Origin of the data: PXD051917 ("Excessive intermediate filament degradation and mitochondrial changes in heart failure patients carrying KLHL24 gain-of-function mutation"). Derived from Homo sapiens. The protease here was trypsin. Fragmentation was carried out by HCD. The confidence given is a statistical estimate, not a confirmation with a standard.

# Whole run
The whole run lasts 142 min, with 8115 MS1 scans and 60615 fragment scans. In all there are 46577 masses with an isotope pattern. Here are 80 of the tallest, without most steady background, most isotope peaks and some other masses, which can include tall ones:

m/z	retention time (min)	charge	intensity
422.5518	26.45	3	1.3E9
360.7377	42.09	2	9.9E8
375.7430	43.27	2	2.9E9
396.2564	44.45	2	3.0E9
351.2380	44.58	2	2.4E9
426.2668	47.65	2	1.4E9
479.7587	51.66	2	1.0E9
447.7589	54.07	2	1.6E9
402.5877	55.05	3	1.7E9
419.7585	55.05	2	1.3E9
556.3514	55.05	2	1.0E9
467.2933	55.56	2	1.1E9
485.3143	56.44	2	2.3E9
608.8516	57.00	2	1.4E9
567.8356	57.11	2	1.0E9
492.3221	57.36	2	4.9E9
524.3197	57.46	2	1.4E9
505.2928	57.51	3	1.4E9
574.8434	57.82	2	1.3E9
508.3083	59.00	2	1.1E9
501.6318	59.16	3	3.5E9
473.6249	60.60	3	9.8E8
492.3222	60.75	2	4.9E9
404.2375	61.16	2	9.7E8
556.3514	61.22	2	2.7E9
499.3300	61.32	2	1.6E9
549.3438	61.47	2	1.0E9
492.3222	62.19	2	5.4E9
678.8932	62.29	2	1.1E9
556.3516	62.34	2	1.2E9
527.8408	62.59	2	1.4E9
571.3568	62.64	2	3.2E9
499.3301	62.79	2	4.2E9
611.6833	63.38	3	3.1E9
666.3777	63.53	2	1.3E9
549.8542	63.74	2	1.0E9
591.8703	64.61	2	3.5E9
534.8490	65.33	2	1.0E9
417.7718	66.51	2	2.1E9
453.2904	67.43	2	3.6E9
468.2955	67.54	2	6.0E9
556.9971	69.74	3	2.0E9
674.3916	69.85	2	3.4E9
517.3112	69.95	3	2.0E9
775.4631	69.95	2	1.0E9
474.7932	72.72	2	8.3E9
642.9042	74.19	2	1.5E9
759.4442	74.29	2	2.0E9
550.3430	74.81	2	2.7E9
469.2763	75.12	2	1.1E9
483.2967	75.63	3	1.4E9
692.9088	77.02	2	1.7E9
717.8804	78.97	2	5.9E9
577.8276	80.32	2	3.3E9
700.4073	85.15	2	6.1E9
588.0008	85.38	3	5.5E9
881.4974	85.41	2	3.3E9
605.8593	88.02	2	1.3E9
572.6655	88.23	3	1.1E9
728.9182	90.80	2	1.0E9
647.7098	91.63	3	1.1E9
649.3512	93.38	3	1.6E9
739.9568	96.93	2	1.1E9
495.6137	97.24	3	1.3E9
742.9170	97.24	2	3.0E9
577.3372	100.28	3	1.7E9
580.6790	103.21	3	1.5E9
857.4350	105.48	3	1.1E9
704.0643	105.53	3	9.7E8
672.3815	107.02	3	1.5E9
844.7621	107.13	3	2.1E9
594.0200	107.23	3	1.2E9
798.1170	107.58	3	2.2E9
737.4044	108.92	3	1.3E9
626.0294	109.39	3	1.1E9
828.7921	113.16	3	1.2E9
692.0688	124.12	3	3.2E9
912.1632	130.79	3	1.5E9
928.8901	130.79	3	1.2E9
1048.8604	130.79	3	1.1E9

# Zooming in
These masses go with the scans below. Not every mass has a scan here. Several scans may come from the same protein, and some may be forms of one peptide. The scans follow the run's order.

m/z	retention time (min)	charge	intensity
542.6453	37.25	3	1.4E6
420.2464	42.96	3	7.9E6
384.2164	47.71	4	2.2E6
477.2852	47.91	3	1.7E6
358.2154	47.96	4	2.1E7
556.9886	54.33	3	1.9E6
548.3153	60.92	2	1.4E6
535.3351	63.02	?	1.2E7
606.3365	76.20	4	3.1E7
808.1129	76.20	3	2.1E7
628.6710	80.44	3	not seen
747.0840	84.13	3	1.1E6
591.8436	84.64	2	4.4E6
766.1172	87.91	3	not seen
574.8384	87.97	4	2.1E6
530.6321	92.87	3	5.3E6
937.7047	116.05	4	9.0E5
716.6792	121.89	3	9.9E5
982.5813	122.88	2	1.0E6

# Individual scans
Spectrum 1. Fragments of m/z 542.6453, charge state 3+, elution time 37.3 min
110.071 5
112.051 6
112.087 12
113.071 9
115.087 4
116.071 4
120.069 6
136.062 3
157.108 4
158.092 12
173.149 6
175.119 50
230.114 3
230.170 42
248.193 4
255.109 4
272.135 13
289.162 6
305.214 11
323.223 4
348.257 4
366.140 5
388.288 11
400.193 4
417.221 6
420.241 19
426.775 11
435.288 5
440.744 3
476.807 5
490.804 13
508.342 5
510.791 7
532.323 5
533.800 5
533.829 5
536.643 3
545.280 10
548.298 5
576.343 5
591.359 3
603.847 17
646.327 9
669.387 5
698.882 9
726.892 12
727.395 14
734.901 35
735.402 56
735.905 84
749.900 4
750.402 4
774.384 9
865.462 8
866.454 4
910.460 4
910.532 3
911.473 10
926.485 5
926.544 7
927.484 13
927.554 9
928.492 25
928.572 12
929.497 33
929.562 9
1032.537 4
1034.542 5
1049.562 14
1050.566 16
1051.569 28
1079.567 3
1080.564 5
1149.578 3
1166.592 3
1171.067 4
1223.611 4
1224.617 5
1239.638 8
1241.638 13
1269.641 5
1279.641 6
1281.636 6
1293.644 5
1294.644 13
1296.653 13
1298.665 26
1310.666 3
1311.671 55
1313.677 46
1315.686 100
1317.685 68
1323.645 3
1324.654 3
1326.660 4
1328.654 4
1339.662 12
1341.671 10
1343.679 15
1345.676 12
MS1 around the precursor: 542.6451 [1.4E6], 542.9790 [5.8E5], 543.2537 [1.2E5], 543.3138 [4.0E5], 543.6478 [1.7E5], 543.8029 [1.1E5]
Assigned peaks: 175.119 = y1 +R; 289.162 = y2 +N; 417.221 = y3 +Q; 545.280 = y4 +Q; 646.327 = y5 +T; 774.384 = y6 +Q; 603.847 = y7^2+ +K(tmtpro); 420.241 = b1 +(tmtpro)-D; 426.775 = b2^2+ +K(tmtpro); 490.804 = b3^2+ +Q; 669.387 = b6^2+ +TQQ; 157.108 = y1-H2O; 158.092 = y1-NH3; 272.135 = y2-NH3; 400.193 = y3-NH3; 532.323 = b4-H2O^2+; 536.643 = precursor-H2O^3+; 112.087 = immonium R-NH3; 305.214 = tag ion
Candidates:
  (tmtpro)-DK(tmtpro)QTQQNR (99%)

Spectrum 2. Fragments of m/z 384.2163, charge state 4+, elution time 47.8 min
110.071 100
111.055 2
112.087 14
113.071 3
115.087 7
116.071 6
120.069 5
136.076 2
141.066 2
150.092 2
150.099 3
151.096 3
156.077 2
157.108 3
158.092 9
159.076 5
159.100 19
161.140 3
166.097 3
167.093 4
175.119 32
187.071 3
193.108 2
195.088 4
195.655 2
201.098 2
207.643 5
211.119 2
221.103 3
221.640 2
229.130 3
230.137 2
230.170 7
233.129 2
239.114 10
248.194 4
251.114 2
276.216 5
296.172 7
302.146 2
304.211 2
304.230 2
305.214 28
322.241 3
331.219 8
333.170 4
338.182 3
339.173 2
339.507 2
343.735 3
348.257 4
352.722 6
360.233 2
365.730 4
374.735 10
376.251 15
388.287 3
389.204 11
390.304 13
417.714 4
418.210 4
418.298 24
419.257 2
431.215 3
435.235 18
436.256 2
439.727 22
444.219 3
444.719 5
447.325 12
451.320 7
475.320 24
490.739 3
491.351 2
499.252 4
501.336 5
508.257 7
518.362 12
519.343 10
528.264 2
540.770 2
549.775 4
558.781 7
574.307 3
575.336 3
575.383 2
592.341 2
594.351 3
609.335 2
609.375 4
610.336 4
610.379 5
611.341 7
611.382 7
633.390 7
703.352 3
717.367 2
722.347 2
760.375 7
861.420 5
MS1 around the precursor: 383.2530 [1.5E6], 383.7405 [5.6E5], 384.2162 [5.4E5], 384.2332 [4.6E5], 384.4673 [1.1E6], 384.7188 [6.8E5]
Assigned peaks: 175.119 = y1 +R; 338.182 = y2 +Y; 435.235 = y3 +P; 296.172 = y4^2+ +R; 389.204 = y6^2+ +GE; 439.727 = y7^2+ +T; 508.257 = y8^2+ +H; 339.173 = y8^3+; 558.781 = y9^2+ +T; 418.298 = b1 +(tmtpro)-L; 519.343 = b2 +T; 157.108 = y1-H2O; 158.092 = y1-NH3; 418.210 = y3-NH3; 574.307 = y4-NH3; 703.352 = y5-NH3; 760.375 = y6-NH3; 861.420 = y7-NH3; 431.215 = y7-NH3^2+; 499.252 = y8-H2O^2+; 549.775 = y9-H2O^2+; 501.336 = b2-H2O; 390.304 = a1; 491.351 = a2; 141.066 = int. TG-H2O; 159.076 = int. TG; 187.071 = int. GE; 211.119 = int. TH-CO; 221.103 = int. TH-H2O; 239.114 = int. TH; 444.219 = int. TGER; 110.071 = immonium H; 112.087 = immonium R-NH3; 136.076 = immonium Y; 305.214 = tag ion; 339.507 = y8^3+ iso1
Candidates:
  (tmtpro)-LTHTGERPYR (99%)

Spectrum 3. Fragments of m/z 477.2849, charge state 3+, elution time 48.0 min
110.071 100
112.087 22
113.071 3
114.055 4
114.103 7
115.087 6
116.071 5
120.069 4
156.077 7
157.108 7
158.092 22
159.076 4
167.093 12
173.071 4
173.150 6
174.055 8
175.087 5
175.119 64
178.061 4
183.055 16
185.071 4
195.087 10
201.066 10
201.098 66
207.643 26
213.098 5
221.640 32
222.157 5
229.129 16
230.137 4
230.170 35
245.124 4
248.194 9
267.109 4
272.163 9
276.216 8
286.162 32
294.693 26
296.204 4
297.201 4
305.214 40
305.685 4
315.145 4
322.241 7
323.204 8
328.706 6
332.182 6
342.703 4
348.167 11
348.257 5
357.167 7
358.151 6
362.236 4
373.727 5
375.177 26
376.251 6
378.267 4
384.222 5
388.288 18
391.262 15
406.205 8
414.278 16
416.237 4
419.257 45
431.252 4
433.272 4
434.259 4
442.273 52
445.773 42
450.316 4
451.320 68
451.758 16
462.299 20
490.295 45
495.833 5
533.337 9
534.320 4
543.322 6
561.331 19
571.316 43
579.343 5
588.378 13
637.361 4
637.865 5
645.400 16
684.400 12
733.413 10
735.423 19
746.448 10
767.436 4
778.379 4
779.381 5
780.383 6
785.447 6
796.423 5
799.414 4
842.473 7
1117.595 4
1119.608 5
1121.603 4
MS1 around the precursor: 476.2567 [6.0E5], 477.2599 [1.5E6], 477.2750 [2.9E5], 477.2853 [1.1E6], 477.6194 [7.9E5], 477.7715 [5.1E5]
Assigned peaks: 451.320 = y1 +K(tmtpro); 588.378 = y2 +H; 294.693 = y2^2+; 645.400 = y3 +G; 323.204 = y3^2+; 746.448 = y4 +T; 373.727 = y4^2+; 442.273 = b1 +(tmtpro)-H; 221.640 = b1^2+; 571.316 = b2 +E; 286.162 = b2^2+; 684.400 = b3 +L; 342.703 = b3^2+; 785.447 = b4 +T; 842.473 = b5 +G; 767.436 = b4-H2O; 384.222 = b4-H2O^2+; 414.278 = a1; 543.322 = a2; 110.071 = immonium H; 305.214 = tag ion
Candidates:
  (tmtpro)-HELTGHK(tmtpro) (99%)

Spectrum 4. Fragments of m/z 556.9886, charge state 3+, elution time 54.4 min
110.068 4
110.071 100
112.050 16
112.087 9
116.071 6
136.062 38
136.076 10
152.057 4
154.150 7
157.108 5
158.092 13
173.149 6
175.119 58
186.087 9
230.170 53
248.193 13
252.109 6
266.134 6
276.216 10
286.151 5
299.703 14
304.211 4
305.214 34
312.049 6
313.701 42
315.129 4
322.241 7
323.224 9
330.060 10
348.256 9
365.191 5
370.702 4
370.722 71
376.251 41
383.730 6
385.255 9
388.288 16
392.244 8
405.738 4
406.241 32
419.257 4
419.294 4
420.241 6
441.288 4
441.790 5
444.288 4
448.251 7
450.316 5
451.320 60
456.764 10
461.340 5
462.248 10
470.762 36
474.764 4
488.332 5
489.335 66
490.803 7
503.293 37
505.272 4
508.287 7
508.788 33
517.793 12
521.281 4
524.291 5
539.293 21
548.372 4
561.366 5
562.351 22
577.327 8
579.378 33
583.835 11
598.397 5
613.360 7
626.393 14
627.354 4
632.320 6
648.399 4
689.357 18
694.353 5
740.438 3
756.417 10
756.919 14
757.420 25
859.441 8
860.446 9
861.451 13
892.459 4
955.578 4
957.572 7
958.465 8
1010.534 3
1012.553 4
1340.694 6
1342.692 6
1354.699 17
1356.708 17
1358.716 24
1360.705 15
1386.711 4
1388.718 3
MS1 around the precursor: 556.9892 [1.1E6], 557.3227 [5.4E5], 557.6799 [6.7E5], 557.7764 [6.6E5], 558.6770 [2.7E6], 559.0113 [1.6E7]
Assigned peaks: nothing assigned
Candidates: unidentified

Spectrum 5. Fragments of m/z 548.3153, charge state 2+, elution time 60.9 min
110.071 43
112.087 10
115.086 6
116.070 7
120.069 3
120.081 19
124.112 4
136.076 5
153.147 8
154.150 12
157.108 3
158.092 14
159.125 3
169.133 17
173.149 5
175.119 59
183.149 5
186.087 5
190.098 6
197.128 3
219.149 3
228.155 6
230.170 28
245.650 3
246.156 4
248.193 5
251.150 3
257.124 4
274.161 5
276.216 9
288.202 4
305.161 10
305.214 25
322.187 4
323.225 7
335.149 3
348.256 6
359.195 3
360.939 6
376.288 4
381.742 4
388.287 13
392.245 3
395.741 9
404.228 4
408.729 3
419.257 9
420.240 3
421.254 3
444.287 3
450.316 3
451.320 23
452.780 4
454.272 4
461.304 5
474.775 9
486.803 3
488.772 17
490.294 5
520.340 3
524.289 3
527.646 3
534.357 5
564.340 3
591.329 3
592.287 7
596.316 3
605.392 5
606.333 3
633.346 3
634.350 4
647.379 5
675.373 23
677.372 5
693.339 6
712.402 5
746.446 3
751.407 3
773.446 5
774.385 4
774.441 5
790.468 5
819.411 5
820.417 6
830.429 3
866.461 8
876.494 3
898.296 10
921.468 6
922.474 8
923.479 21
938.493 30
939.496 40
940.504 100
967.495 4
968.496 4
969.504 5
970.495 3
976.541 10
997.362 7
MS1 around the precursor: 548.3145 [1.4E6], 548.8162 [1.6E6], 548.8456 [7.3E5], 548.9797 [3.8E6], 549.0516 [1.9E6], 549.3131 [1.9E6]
Assigned peaks: 175.119 = y1 +R; 322.187 = y2 +F; 421.254 = y3 +V; 606.333 = y5 +GQ; 677.372 = y6 +A; 419.257 = b1 +(tmtpro)-N; 490.294 = b2 +A; 675.373 = b4 +GQ; 774.441 = b5 +V; 157.108 = y1-H2O; 158.092 = y1-NH3; 305.161 = y2-NH3; 404.228 = y3-NH3; 647.379 = a4; 746.446 = a5; 112.087 = immonium R-NH3; 120.081 = immonium F; 305.214 = tag ion
Candidates:
  (tmtpro)-NAGQVFR (90%)

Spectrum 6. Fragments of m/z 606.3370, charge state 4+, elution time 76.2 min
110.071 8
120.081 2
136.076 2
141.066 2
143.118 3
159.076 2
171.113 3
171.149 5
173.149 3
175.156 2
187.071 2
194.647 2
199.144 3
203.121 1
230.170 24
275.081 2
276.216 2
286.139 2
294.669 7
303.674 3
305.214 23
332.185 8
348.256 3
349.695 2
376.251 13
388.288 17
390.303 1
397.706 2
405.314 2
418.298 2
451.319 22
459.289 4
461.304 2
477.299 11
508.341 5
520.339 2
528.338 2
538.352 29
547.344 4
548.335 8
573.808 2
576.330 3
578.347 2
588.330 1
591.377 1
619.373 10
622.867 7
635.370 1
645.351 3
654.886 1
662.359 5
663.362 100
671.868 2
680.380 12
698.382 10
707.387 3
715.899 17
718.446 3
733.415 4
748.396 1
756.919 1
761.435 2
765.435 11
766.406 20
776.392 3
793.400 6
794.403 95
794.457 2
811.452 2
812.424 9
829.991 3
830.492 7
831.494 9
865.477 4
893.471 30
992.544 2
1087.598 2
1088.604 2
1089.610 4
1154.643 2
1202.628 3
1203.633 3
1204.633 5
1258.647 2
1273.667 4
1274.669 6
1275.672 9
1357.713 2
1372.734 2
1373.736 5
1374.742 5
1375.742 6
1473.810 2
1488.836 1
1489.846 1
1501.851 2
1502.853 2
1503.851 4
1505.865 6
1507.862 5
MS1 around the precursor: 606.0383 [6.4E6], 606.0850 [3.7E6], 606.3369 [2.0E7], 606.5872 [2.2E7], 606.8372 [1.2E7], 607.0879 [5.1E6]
Assigned peaks: 451.319 = y1 +K(tmtpro); 538.352 = y2 +S; 698.382 = y3 +C(cam); 349.695 = y3^2+; 812.424 = y4 +N; 622.867 = y5^2+ +K(tmtpro); 680.380 = y6^2+ +D; 715.899 = y7^2+ +A; 765.435 = y8^2+ +V; 376.251 = b1 +(tmtpro)-A; 477.299 = b2 +T; 663.362 = b4 +EG; 794.403 = b5 +M; 893.471 = b6 +V; 992.544 = b7 +V; 520.339 = y2-H2O; 671.868 = y6-NH3^2+; 707.387 = y7-NH3^2+; 756.919 = y8-NH3^2+; 459.289 = b2-H2O; 588.330 = b3-H2O; 645.351 = b4-H2O; 776.392 = b5-H2O; 348.256 = a1; 578.347 = a3; 635.370 = a4; 766.406 = a5; 865.477 = a6; 143.118 = int. VA-CO; 159.076 = int. EG-CO; 171.113 = int. VA; 171.149 = int. VV-CO; 187.071 = int. EG; 199.144 = int. VV; 275.081 = int. NC(cam); 286.139 = int. VAD; 548.335 = int. DK(tmtpro); 619.373 = int. ADK(tmtpro); 718.446 = int. VADK(tmtpro); 733.415 = int. ADK(tmtpro)N; 305.214 = tag ion
Candidates:
  (tmtpro)-ATEGMVVADK(tmtpro)NC(cam)SK(tmtpro) (99%)

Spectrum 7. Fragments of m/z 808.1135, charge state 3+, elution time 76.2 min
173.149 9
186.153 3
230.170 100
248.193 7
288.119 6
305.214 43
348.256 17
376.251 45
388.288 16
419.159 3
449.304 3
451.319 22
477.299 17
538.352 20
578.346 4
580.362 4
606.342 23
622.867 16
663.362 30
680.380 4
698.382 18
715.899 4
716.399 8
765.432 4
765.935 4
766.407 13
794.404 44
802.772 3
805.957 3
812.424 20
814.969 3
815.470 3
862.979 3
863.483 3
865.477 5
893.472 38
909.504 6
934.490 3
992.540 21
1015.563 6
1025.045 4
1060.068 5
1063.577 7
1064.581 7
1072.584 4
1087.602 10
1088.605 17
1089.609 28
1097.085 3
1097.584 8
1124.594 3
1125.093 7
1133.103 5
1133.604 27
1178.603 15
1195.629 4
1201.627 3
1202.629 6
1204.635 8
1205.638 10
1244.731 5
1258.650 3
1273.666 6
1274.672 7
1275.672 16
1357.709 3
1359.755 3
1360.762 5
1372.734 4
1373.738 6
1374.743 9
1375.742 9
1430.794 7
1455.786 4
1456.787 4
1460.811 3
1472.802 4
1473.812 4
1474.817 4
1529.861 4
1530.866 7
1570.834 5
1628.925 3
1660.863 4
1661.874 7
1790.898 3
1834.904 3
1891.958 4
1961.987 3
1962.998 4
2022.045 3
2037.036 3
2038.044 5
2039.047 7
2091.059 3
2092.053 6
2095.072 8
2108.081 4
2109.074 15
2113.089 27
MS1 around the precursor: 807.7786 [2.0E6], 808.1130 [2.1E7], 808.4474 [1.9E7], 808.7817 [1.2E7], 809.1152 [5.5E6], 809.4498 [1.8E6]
Same neutral mass as scan 6, at another charge and at about the same time. Shared peaks include that scan's y1, y2, y3, y4, y5^2+, y6^2+, y7^2+ and y8^2+.
Assigned peaks: 451.319 = y1 +K(tmtpro); 538.352 = y2 +S; 698.382 = y3 +C(cam); 812.424 = y4 +N; 1244.731 = y5 +K(tmtpro); 622.867 = y5^2+; 1359.755 = y6 +D; 680.380 = y6^2+; 1430.794 = y7 +A; 715.899 = y7^2+; 1529.861 = y8 +V; 765.432 = y8^2+; 1628.925 = y9 +V; 814.969 = y9^2+; 376.251 = b1 +(tmtpro)-A; 477.299 = b2 +T; 606.342 = b3 +E; 663.362 = b4 +G; 794.404 = b5 +M; 893.472 = b6 +V; 992.540 = b7 +V; 1063.577 = b8 +A; 1178.603 = b9 +D; 805.957 = b10^2+ +K(tmtpro); 862.979 = b11^2+ +N; 348.256 = a1; 449.304 = a2; 578.346 = a3; 766.407 = a5; 865.477 = a6; 288.119 = int. TEG; 419.159 = int. TEGM; 305.214 = tag ion; 765.935 = y8^2+ iso1; 815.470 = y9^2+ iso1; 863.483 = b11^2+ iso1; 1064.581 = b8 iso1; 1360.762 = y6 iso1; 1530.866 = y8 iso1
Candidates:
  (tmtpro)-ATEGMVVADK(tmtpro)NC(cam)SK(tmtpro) (99%)

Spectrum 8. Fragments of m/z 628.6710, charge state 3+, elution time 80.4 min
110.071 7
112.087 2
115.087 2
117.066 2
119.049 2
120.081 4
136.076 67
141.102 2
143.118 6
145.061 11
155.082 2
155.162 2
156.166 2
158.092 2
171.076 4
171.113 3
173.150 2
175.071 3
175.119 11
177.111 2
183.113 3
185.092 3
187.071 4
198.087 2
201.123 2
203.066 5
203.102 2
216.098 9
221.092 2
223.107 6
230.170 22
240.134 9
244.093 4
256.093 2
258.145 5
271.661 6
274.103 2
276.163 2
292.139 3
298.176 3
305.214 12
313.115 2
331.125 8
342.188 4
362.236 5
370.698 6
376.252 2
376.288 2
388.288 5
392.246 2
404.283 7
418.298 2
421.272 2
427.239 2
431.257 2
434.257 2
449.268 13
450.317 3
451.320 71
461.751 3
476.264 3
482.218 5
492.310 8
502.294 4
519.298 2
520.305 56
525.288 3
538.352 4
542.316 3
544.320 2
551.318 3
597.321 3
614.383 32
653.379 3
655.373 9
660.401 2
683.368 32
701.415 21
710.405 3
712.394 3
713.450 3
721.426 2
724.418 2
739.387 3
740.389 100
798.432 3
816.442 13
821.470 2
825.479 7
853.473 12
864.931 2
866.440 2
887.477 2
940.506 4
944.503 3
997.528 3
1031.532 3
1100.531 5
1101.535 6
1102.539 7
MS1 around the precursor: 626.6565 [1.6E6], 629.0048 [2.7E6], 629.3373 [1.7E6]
Assigned peaks: 451.320 = y1 +K(tmtpro); 614.383 = y2 +Y; 701.415 = y3 +S; 816.442 = y4 +D; 887.477 = y5 +A; 944.503 = y6 +G; 1031.532 = y7 +S; 362.236 = b1 +(tmtpro)-G; 449.268 = b2 +S; 520.305 = b3 +A; 683.368 = b4 +Y; 740.389 = b5 +G; 853.473 = b6 +L; 940.506 = b7 +S; 997.528 = b8 +G; 798.432 = y4-H2O; 431.257 = b2-H2O; 502.294 = b3-H2O; 421.272 = a2; 492.310 = a3; 655.373 = a4; 712.394 = a5; 825.479 = a6; 117.066 = int. SG-CO; 143.118 = int. GL-CO; 145.061 = int. SG; 171.113 = int. GL; 175.071 = int. DS-CO; 183.113 = int. LS-H2O; 187.071 = int. AD; 198.087 = int. SGA-H2O; 201.123 = int. LS; 203.066 = int. DS; 216.098 = int. SGA; 221.092 = int. YG; 240.134 = int. GLS-H2O; 244.093 = int. GAD; 256.093 = int. ADS-H2O; 258.145 = int. GLS; 274.103 = int. ADS; 331.125 = int. SGAD; 136.076 = immonium Y; 305.214 = tag ion
Candidates:
  (tmtpro)-GSAYGLSGADSYK(tmtpro) (99%)

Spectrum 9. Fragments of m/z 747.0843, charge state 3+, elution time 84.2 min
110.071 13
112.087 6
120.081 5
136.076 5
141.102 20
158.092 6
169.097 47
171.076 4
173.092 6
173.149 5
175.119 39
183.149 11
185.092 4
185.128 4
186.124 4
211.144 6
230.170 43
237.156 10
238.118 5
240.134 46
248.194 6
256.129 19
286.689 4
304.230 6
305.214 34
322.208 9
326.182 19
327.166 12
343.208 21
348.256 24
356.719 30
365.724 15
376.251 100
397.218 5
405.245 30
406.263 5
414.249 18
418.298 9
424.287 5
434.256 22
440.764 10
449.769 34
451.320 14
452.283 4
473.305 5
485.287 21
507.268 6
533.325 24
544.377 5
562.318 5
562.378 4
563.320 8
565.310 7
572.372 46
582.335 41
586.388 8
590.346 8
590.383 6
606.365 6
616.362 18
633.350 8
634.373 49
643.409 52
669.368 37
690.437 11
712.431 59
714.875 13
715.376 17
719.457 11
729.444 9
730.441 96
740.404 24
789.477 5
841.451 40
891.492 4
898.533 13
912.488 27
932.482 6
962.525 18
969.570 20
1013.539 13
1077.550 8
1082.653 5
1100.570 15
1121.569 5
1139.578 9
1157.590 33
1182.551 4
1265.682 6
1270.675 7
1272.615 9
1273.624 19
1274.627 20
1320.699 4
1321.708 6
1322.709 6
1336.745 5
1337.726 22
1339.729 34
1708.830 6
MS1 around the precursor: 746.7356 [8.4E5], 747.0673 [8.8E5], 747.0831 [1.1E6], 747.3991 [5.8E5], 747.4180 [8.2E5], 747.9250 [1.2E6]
Assigned peaks: 175.119 = y1 +R; 343.208 = y3 +PA; 414.249 = y4 +A; 485.287 = y5 +A; 582.335 = y6 +P; 669.368 = y7 +S; 740.404 = y8 +A; 841.451 = y9 +T; 912.488 = y10 +A; 1013.539 = y11 +T; 507.268 = y11^2+; 1100.570 = y12 +S; 1157.590 = y13 +G; 1270.675 = y14 +L; 376.251 = b1 +(tmtpro)-A; 473.305 = b2 +P; 572.372 = b3 +V; 643.409 = b4 +A; 730.441 = b5 +S; 898.533 = b7 +PA; 969.570 = b8 +A; 1082.653 = b9 +L; 158.092 = y1-NH3; 326.182 = y3-NH3; 397.218 = y4-NH3; 565.310 = y6-NH3; 1139.578 = y13-H2O; 712.431 = b5-H2O; 348.256 = a1; 544.377 = a3; 141.102 = int. PA-CO; 169.097 = int. PA; 173.092 = int. TA; 185.092 = int. SP; 185.128 = int. AL; 238.118 = int. ASP-H2O; 240.134 = int. PAA; 256.129 = int. ASP; 327.166 = int. ASPA; 112.087 = immonium R-NH3; 305.214 = tag ion
Candidates:
  (tmtpro)-APVASPAALGSTATASPAAPAR (99%)

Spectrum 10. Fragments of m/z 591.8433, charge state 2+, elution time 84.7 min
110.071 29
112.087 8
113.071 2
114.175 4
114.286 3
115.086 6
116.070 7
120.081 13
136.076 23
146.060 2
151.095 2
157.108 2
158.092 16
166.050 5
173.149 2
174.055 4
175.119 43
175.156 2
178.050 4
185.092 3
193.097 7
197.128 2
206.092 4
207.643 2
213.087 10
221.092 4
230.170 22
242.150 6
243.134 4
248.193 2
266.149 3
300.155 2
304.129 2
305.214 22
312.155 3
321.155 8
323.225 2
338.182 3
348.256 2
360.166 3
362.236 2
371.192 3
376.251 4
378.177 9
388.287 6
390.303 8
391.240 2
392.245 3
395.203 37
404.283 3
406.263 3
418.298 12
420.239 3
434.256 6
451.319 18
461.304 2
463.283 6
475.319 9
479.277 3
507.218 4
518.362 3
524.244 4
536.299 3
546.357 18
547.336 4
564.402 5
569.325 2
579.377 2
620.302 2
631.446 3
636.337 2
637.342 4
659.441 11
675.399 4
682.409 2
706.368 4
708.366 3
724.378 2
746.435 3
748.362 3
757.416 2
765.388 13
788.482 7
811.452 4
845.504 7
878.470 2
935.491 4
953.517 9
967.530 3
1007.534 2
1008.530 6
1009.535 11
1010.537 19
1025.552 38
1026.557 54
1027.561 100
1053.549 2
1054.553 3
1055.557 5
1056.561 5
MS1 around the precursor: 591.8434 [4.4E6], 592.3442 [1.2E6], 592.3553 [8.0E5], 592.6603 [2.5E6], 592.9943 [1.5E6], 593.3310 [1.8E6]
Assigned peaks: 175.119 = y1 +R; 338.182 = y2 +Y; 395.203 = y3 +G; 524.244 = y4 +E; 708.366 = y6 +AL; 765.388 = y7 +G; 418.298 = b1 +(tmtpro)-I; 475.319 = b2 +G; 546.357 = b3 +A; 659.441 = b4 +L; 788.482 = b5 +E; 845.504 = b6 +G; 157.108 = y1-H2O; 158.092 = y1-NH3; 321.155 = y2-NH3; 378.177 = y3-NH3; 507.218 = y4-NH3; 620.302 = y5-NH3; 748.362 = y7-NH3; 390.303 = a1; 518.362 = a3; 631.446 = a4; 242.150 = int. GAL; 300.155 = int. LEG; 371.192 = int. GALE; 112.087 = immonium R-NH3; 136.076 = immonium Y; 305.214 = tag ion
Candidates:
  (tmtpro)-IGALEGYR (99%)

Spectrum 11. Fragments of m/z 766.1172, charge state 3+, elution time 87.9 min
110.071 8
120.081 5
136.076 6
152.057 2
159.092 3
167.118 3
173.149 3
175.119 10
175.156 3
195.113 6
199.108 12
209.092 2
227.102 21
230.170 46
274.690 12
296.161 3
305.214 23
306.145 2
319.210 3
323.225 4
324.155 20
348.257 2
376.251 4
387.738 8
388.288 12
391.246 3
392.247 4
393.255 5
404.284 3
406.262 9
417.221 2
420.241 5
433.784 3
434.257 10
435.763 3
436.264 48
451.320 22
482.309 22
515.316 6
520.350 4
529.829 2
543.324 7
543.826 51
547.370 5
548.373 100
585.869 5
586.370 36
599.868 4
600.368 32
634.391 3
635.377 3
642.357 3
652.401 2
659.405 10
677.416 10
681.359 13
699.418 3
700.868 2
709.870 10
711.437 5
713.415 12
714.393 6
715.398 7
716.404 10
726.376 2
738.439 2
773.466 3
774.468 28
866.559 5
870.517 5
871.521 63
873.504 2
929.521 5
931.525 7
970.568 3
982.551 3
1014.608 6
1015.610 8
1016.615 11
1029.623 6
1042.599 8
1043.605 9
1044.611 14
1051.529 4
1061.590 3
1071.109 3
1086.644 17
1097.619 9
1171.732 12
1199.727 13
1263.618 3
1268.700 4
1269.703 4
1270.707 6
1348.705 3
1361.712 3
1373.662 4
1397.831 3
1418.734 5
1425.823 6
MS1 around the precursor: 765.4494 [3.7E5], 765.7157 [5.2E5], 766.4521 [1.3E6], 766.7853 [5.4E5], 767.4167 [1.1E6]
Assigned peaks: 451.320 = y1 +K(tmtpro); 548.373 = y2 +P; 274.690 = y2^2+; 677.416 = y3 +E; 774.468 = y4 +P; 387.738 = y4^2+; 871.521 = y5 +P; 436.264 = y5^2+; 1097.619 = y7 +PE; 434.257 = b1 +(tmtpro)-E; 866.559 = b2 +K(tmtpro); 433.784 = b2^2+; 1029.623 = b3 +Y; 515.316 = b3^2+; 1086.644 = b4 +G; 543.826 = b4^2+; 1199.727 = b5 +I; 600.368 = b5^2+; 1425.823 = b7 +PE; 713.415 = b7^2+; 659.405 = y3-H2O; 982.551 = y6-H2O; 406.262 = a1; 1171.732 = a5; 1397.831 = a7; 167.118 = int. PP-CO; 195.113 = int. PP; 199.108 = int. PE-CO; 209.092 = int. PE-H2O; 227.102 = int. PE; 306.145 = int. PEP-H2O; 324.155 = int. PEP; 136.076 = immonium Y; 305.214 = tag ion
Candidates:
  (tmtpro)-EK(tmtpro)YGIPEPPEPK(tmtpro) (99%)

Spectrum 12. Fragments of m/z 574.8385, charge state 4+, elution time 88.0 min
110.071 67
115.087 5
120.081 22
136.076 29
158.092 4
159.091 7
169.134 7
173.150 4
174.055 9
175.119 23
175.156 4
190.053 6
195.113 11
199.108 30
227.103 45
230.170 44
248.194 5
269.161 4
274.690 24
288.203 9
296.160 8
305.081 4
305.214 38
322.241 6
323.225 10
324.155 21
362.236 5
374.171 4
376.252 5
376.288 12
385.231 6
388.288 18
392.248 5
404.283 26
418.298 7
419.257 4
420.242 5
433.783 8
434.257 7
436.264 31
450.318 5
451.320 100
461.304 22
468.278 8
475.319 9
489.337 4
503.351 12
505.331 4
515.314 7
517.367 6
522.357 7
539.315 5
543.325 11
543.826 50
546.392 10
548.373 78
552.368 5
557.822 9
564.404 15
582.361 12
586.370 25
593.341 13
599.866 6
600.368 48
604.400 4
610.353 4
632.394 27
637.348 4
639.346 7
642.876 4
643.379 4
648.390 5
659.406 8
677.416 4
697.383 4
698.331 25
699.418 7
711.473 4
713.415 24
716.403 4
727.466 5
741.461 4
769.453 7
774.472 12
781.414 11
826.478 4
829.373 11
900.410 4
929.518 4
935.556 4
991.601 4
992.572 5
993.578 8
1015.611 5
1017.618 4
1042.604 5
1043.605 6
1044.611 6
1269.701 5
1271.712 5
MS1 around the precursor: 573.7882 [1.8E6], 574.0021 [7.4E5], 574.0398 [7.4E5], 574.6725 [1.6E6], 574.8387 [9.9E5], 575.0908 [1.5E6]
Same neutral mass as scan 11, in a different charge state and at about the same time. Shared peaks include scan 11's b5^2+, b7^2+, y1, y2, y2^2+, y3, y4 and y5^2+.
Assigned peaks: 451.320 = y1 +K(tmtpro); 548.373 = y2 +P; 274.690 = y2^2+; 677.416 = y3 +E; 774.472 = y4 +P; 436.264 = y5^2+ +P; 434.257 = b1 +(tmtpro)-E; 433.783 = b2^2+ +K(tmtpro); 515.314 = b3^2+ +Y; 543.826 = b4^2+ +G; 600.368 = b5^2+ +I; 713.415 = b7^2+ +PE; 659.406 = y3-H2O; 324.155 = int. PEP; 136.076 = immonium Y; 305.214 = tag ion
Candidates:
  (tmtpro)-EK(tmtpro)YGIPEPPEPK(tmtpro) (99%)

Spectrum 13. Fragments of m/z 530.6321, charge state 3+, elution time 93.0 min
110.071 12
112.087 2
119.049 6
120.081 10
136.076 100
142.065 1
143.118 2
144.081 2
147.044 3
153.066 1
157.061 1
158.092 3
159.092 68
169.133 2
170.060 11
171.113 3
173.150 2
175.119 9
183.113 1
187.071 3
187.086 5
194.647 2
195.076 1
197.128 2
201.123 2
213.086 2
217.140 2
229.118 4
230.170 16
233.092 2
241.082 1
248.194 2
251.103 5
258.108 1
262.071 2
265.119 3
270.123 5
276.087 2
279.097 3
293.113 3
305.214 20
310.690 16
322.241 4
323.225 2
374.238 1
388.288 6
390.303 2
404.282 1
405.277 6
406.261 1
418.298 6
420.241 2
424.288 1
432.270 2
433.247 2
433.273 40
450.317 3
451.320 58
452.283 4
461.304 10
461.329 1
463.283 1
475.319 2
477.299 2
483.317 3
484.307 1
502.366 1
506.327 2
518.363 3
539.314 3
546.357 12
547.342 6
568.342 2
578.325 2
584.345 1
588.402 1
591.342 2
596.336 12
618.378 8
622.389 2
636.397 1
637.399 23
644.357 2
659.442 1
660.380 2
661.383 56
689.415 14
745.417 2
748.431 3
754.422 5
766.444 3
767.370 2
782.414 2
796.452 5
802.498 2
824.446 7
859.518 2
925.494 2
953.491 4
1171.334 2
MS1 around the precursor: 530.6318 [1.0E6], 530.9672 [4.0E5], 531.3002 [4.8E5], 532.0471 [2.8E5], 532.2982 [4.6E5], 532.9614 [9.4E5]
Assigned peaks: 451.320 = y1 +K(tmtpro); 637.399 = y2 +W; 766.444 = y3 +E; 433.273 = b1 +(tmtpro)-Q; 546.357 = b2 +L; 661.383 = b3 +D; 824.446 = b4 +Y; 953.491 = b5 +E; 310.690 = y2-NH3^2+; 748.431 = y3-H2O; 644.357 = b3-NH3; 405.277 = a1; 518.363 = a2; 796.452 = a4; 925.494 = a5; 201.123 = int. LD-CO; 229.118 = int. LD; 251.103 = int. DY-CO; 265.119 = int. YE-CO; 279.097 = int. DY; 293.113 = int. YE; 136.076 = immonium Y; 159.092 = immonium W; 305.214 = tag ion
Candidates:
  (tmtpro)-QLDYEWK(tmtpro) (99%)

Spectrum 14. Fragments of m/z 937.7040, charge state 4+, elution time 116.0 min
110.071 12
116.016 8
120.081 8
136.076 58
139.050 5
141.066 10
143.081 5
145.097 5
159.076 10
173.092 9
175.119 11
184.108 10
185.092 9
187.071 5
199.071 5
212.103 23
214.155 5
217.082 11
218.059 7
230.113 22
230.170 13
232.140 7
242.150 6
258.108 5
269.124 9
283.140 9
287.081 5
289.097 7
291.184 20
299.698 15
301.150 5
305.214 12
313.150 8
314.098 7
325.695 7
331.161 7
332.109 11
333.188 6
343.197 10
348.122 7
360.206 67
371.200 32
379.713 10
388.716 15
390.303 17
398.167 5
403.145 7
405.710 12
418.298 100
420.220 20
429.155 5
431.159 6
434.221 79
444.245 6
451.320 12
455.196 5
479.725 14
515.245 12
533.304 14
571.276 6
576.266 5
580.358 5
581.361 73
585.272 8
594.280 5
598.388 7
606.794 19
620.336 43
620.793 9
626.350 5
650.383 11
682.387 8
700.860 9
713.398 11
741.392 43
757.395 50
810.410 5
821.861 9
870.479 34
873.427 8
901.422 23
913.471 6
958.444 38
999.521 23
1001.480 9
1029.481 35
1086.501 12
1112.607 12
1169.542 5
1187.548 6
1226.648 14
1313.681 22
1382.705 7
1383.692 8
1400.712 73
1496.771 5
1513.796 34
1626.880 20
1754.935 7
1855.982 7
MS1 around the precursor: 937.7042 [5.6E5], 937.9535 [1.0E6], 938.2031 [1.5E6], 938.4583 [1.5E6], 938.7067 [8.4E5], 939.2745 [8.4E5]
Assigned peaks: 175.119 = y1 +R; 232.140 = y2 +G; 333.188 = y3 +T; 420.220 = y4 +S; 533.304 = y5 +L; 620.336 = y6 +S; 757.395 = y7 +H; 870.479 = y8 +L; 999.521 = y9 +E; 1112.607 = y10 +L; 1226.648 = y11 +N; 1313.681 = y12 +S; 1400.712 = y13 +S; 700.860 = y13^2+; 1513.796 = y14 +I; 1626.880 = y15 +L; 1754.935 = y16 +Q; 1855.982 = y17 +T; 418.298 = b1 +(tmtpro)-I; 581.361 = b2 +Y; 741.392 = b3 +C(cam); 901.422 = b4 +C(cam); 958.444 = b5 +G; 1029.481 = b6 +A; 1086.501 = b7 +G; 1187.548 = b8 +T; 1382.705 = y13-H2O; 1383.692 = y13-NH3; 1496.771 = y14-NH3; 1169.542 = b8-H2O; 390.303 = a1; 713.398 = a3; 873.427 = a4; 1001.480 = a6; 141.066 = int. GT-H2O; 143.081 = int. AA; 145.097 = int. TA-CO; 159.076 = int. GT; 173.092 = int. TA; 187.071 = int. AD; 199.071 = int. DT-H2O; 212.103 = int. TQ-H2O; 214.155 = int. QL-CO; 217.082 = int. DT; 218.059 = int. C(cam)G; 230.113 = int. TQ; 242.150 = int. QL; 258.108 = int. AAD; 289.097 = int. C(cam)GA; 301.150 = int. AGTA; 313.150 = int. TTQ-H2O; 314.098 = int. DTD-H2O; 331.161 = int. TTQ; 332.109 = int. DTD; 343.197 = int. TQL; 348.122 = int. TDM; 403.145 = int. ADTD; 444.245 = int. TTQL; 110.071 = immonium H; 136.076 = immonium Y; 305.214 = tag ion
Candidates:
  (tmtpro)-IYC(cam)C(cam)GAGTAADTDMTTQLISSNLELHSLSTGR (99%)

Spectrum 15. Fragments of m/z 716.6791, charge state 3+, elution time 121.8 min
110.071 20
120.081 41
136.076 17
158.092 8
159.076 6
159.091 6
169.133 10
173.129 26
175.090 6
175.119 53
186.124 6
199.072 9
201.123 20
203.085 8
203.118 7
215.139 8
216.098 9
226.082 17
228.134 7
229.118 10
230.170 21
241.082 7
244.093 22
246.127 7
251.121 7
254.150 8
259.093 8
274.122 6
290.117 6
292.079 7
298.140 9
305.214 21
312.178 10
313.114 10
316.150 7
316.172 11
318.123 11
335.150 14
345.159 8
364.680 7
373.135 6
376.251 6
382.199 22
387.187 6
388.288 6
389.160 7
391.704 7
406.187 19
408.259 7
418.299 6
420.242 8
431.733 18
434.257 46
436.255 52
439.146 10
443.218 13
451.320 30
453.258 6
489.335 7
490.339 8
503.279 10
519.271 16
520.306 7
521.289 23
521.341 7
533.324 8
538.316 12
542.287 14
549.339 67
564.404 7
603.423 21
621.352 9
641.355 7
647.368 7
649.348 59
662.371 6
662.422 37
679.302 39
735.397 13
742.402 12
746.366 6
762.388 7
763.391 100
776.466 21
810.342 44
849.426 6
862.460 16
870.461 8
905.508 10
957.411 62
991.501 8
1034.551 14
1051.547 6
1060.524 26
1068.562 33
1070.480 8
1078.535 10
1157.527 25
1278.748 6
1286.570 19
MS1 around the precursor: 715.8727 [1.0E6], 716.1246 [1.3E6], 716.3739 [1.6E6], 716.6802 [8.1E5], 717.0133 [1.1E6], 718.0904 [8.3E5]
Assigned peaks: 175.119 = y1 +R; 335.150 = y2 +C(cam); 406.187 = y3 +A; 519.271 = y4 +L; 679.302 = y5 +C(cam); 810.342 = y6 +M; 957.411 = y7 +F; 1157.527 = y9 +SI; 1286.570 = y10 +E; 434.257 = b1 +(tmtpro)-E; 521.289 = b2 +S; 649.348 = b3 +Q; 763.391 = b4 +N; 862.460 = b5 +V; 991.501 = b6 +E; 1078.535 = b7 +S; 158.092 = y1-NH3; 318.123 = y2-NH3; 389.160 = y3-NH3; 503.279 = b2-H2O; 746.366 = b4-NH3; 1060.524 = b7-H2O; 621.352 = a3; 735.397 = a4; 173.129 = int. SI-CO; 201.123 = int. SI; 216.098 = int. SQ; 229.118 = int. VE; 246.127 = int. C(cam)L-CO; 274.122 = int. C(cam)L; 292.079 = int. MC(cam); 298.140 = int. VES-H2O; 316.150 = int. VES; 345.159 = int. C(cam)LA; 439.146 = int. FMC(cam); 120.081 = immonium F; 305.214 = tag ion
Candidates:
  (tmtpro)-ESQNVESIFMC(cam)LAC(cam)R (99%)

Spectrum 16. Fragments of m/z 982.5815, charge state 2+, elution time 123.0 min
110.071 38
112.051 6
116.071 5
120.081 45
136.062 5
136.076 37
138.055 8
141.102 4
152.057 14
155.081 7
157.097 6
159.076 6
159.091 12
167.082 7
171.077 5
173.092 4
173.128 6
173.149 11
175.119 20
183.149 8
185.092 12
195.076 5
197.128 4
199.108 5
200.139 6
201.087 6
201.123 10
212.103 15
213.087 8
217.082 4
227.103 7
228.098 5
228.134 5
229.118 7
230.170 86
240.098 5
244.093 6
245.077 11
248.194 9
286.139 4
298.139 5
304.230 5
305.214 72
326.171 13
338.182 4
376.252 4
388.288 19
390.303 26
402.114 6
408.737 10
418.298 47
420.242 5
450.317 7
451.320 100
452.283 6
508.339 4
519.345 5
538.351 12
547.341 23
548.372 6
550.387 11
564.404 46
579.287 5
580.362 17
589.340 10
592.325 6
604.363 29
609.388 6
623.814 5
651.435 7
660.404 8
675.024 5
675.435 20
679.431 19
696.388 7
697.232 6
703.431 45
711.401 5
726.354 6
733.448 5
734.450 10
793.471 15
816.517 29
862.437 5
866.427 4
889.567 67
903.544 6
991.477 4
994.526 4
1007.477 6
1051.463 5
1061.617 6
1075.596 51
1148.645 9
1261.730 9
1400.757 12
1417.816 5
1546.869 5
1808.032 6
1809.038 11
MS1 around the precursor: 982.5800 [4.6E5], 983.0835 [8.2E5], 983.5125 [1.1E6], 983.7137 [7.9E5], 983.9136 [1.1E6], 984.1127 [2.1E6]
Assigned peaks: 451.320 = y1 +K(tmtpro); 564.404 = y2 +L; 679.431 = y3 +D; 889.567 = y5 +PL; 1061.617 = y7 +GD; 1148.645 = y8 +S; 1261.730 = y9 +L; 1417.816 = y11 +GV; 1546.869 = y12 +E; 418.298 = b1 +(tmtpro)-I; 547.341 = b2 +E; 604.363 = b3 +G; 703.431 = b4 +V; 816.517 = b5 +L; 903.544 = b6 +S; 1075.596 = b8 +GD; 1400.757 = b11 +PLD; 390.303 = a1; 519.345 = a2; 675.435 = a4; 286.139 = int. EGV; 326.171 = int. DPL; 305.214 = tag ion
Candidates:
  (tmtpro)-IEGVLSGDPLDLK(tmtpro) (99%)

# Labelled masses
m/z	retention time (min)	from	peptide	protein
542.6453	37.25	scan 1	(tmtpro)-DK(tmtpro)QTQQNR	RBM5
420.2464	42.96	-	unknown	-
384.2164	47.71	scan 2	(tmtpro)-LTHTGERPYR	ZNF574
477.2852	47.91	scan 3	(tmtpro)-HELTGHK(tmtpro)	PRKAA1
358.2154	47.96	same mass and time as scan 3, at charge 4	(tmtpro)-HELTGHK(tmtpro)	PRKAA1
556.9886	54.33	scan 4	unknown	-
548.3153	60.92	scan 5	(tmtpro)-NAGQVFR	SYNJ1
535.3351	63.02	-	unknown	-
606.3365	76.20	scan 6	(tmtpro)-ATEGMVVADK(tmtpro)NC(cam)SK(tmtpro)	PSMB7
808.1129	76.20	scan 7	(tmtpro)-ATEGMVVADK(tmtpro)NC(cam)SK(tmtpro)	PSMB7
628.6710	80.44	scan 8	(tmtpro)-GSAYGLSGADSYK(tmtpro)	RBM5
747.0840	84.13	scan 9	(tmtpro)-APVASPAALGSTATASPAAPAR	ZNF574
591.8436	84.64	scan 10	(tmtpro)-IGALEGYR	NARS1
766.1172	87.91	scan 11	(tmtpro)-EK(tmtpro)YGIPEPPEPK(tmtpro)	RBM5 (or a close relative)
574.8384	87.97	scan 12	(tmtpro)-EK(tmtpro)YGIPEPPEPK(tmtpro)	RBM5 (or a close relative)
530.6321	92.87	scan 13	(tmtpro)-QLDYEWK(tmtpro)	PRKAA1
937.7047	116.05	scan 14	(tmtpro)-IYC(cam)C(cam)GAGTAADTDMTTQLISSNLELHSLSTGR	PSMB7
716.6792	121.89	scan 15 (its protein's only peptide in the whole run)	(tmtpro)-ESQNVESIFMC(cam)LAC(cam)R	RAB33A (rests on one peptide)
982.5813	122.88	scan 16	(tmtpro)-IEGVLSGDPLDLK(tmtpro)	ATP13A3

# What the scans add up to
- Scans 1, 8, 11 and 12: 3 peptides of RNA-binding protein 5 (RBM5, P52756). These scans cover residues 267-274, 710-721 and 788-800 of its 815 residues. 1 of the peptides could also come from a close relative.
- Scans 2 and 9: 2 peptides of Zinc finger protein 574 (ZNF574, Q6ZN55). These scans cover residues 543-552 and 713-734 of its 896 residues.
- Scans 3 and 13: 2 peptides of 5'-AMP-activated protein kinase catalytic subunit alpha-1 (PRKAA1, Q13131). These scans cover residues 46-52 and 430-436 of its 559 residues.
- Scans 6, 7 and 14: 2 peptides of Proteasome subunit beta type-7 (PSMB7, Q99436). These scans cover residues 63-76 and 84-115 of its 277 residues.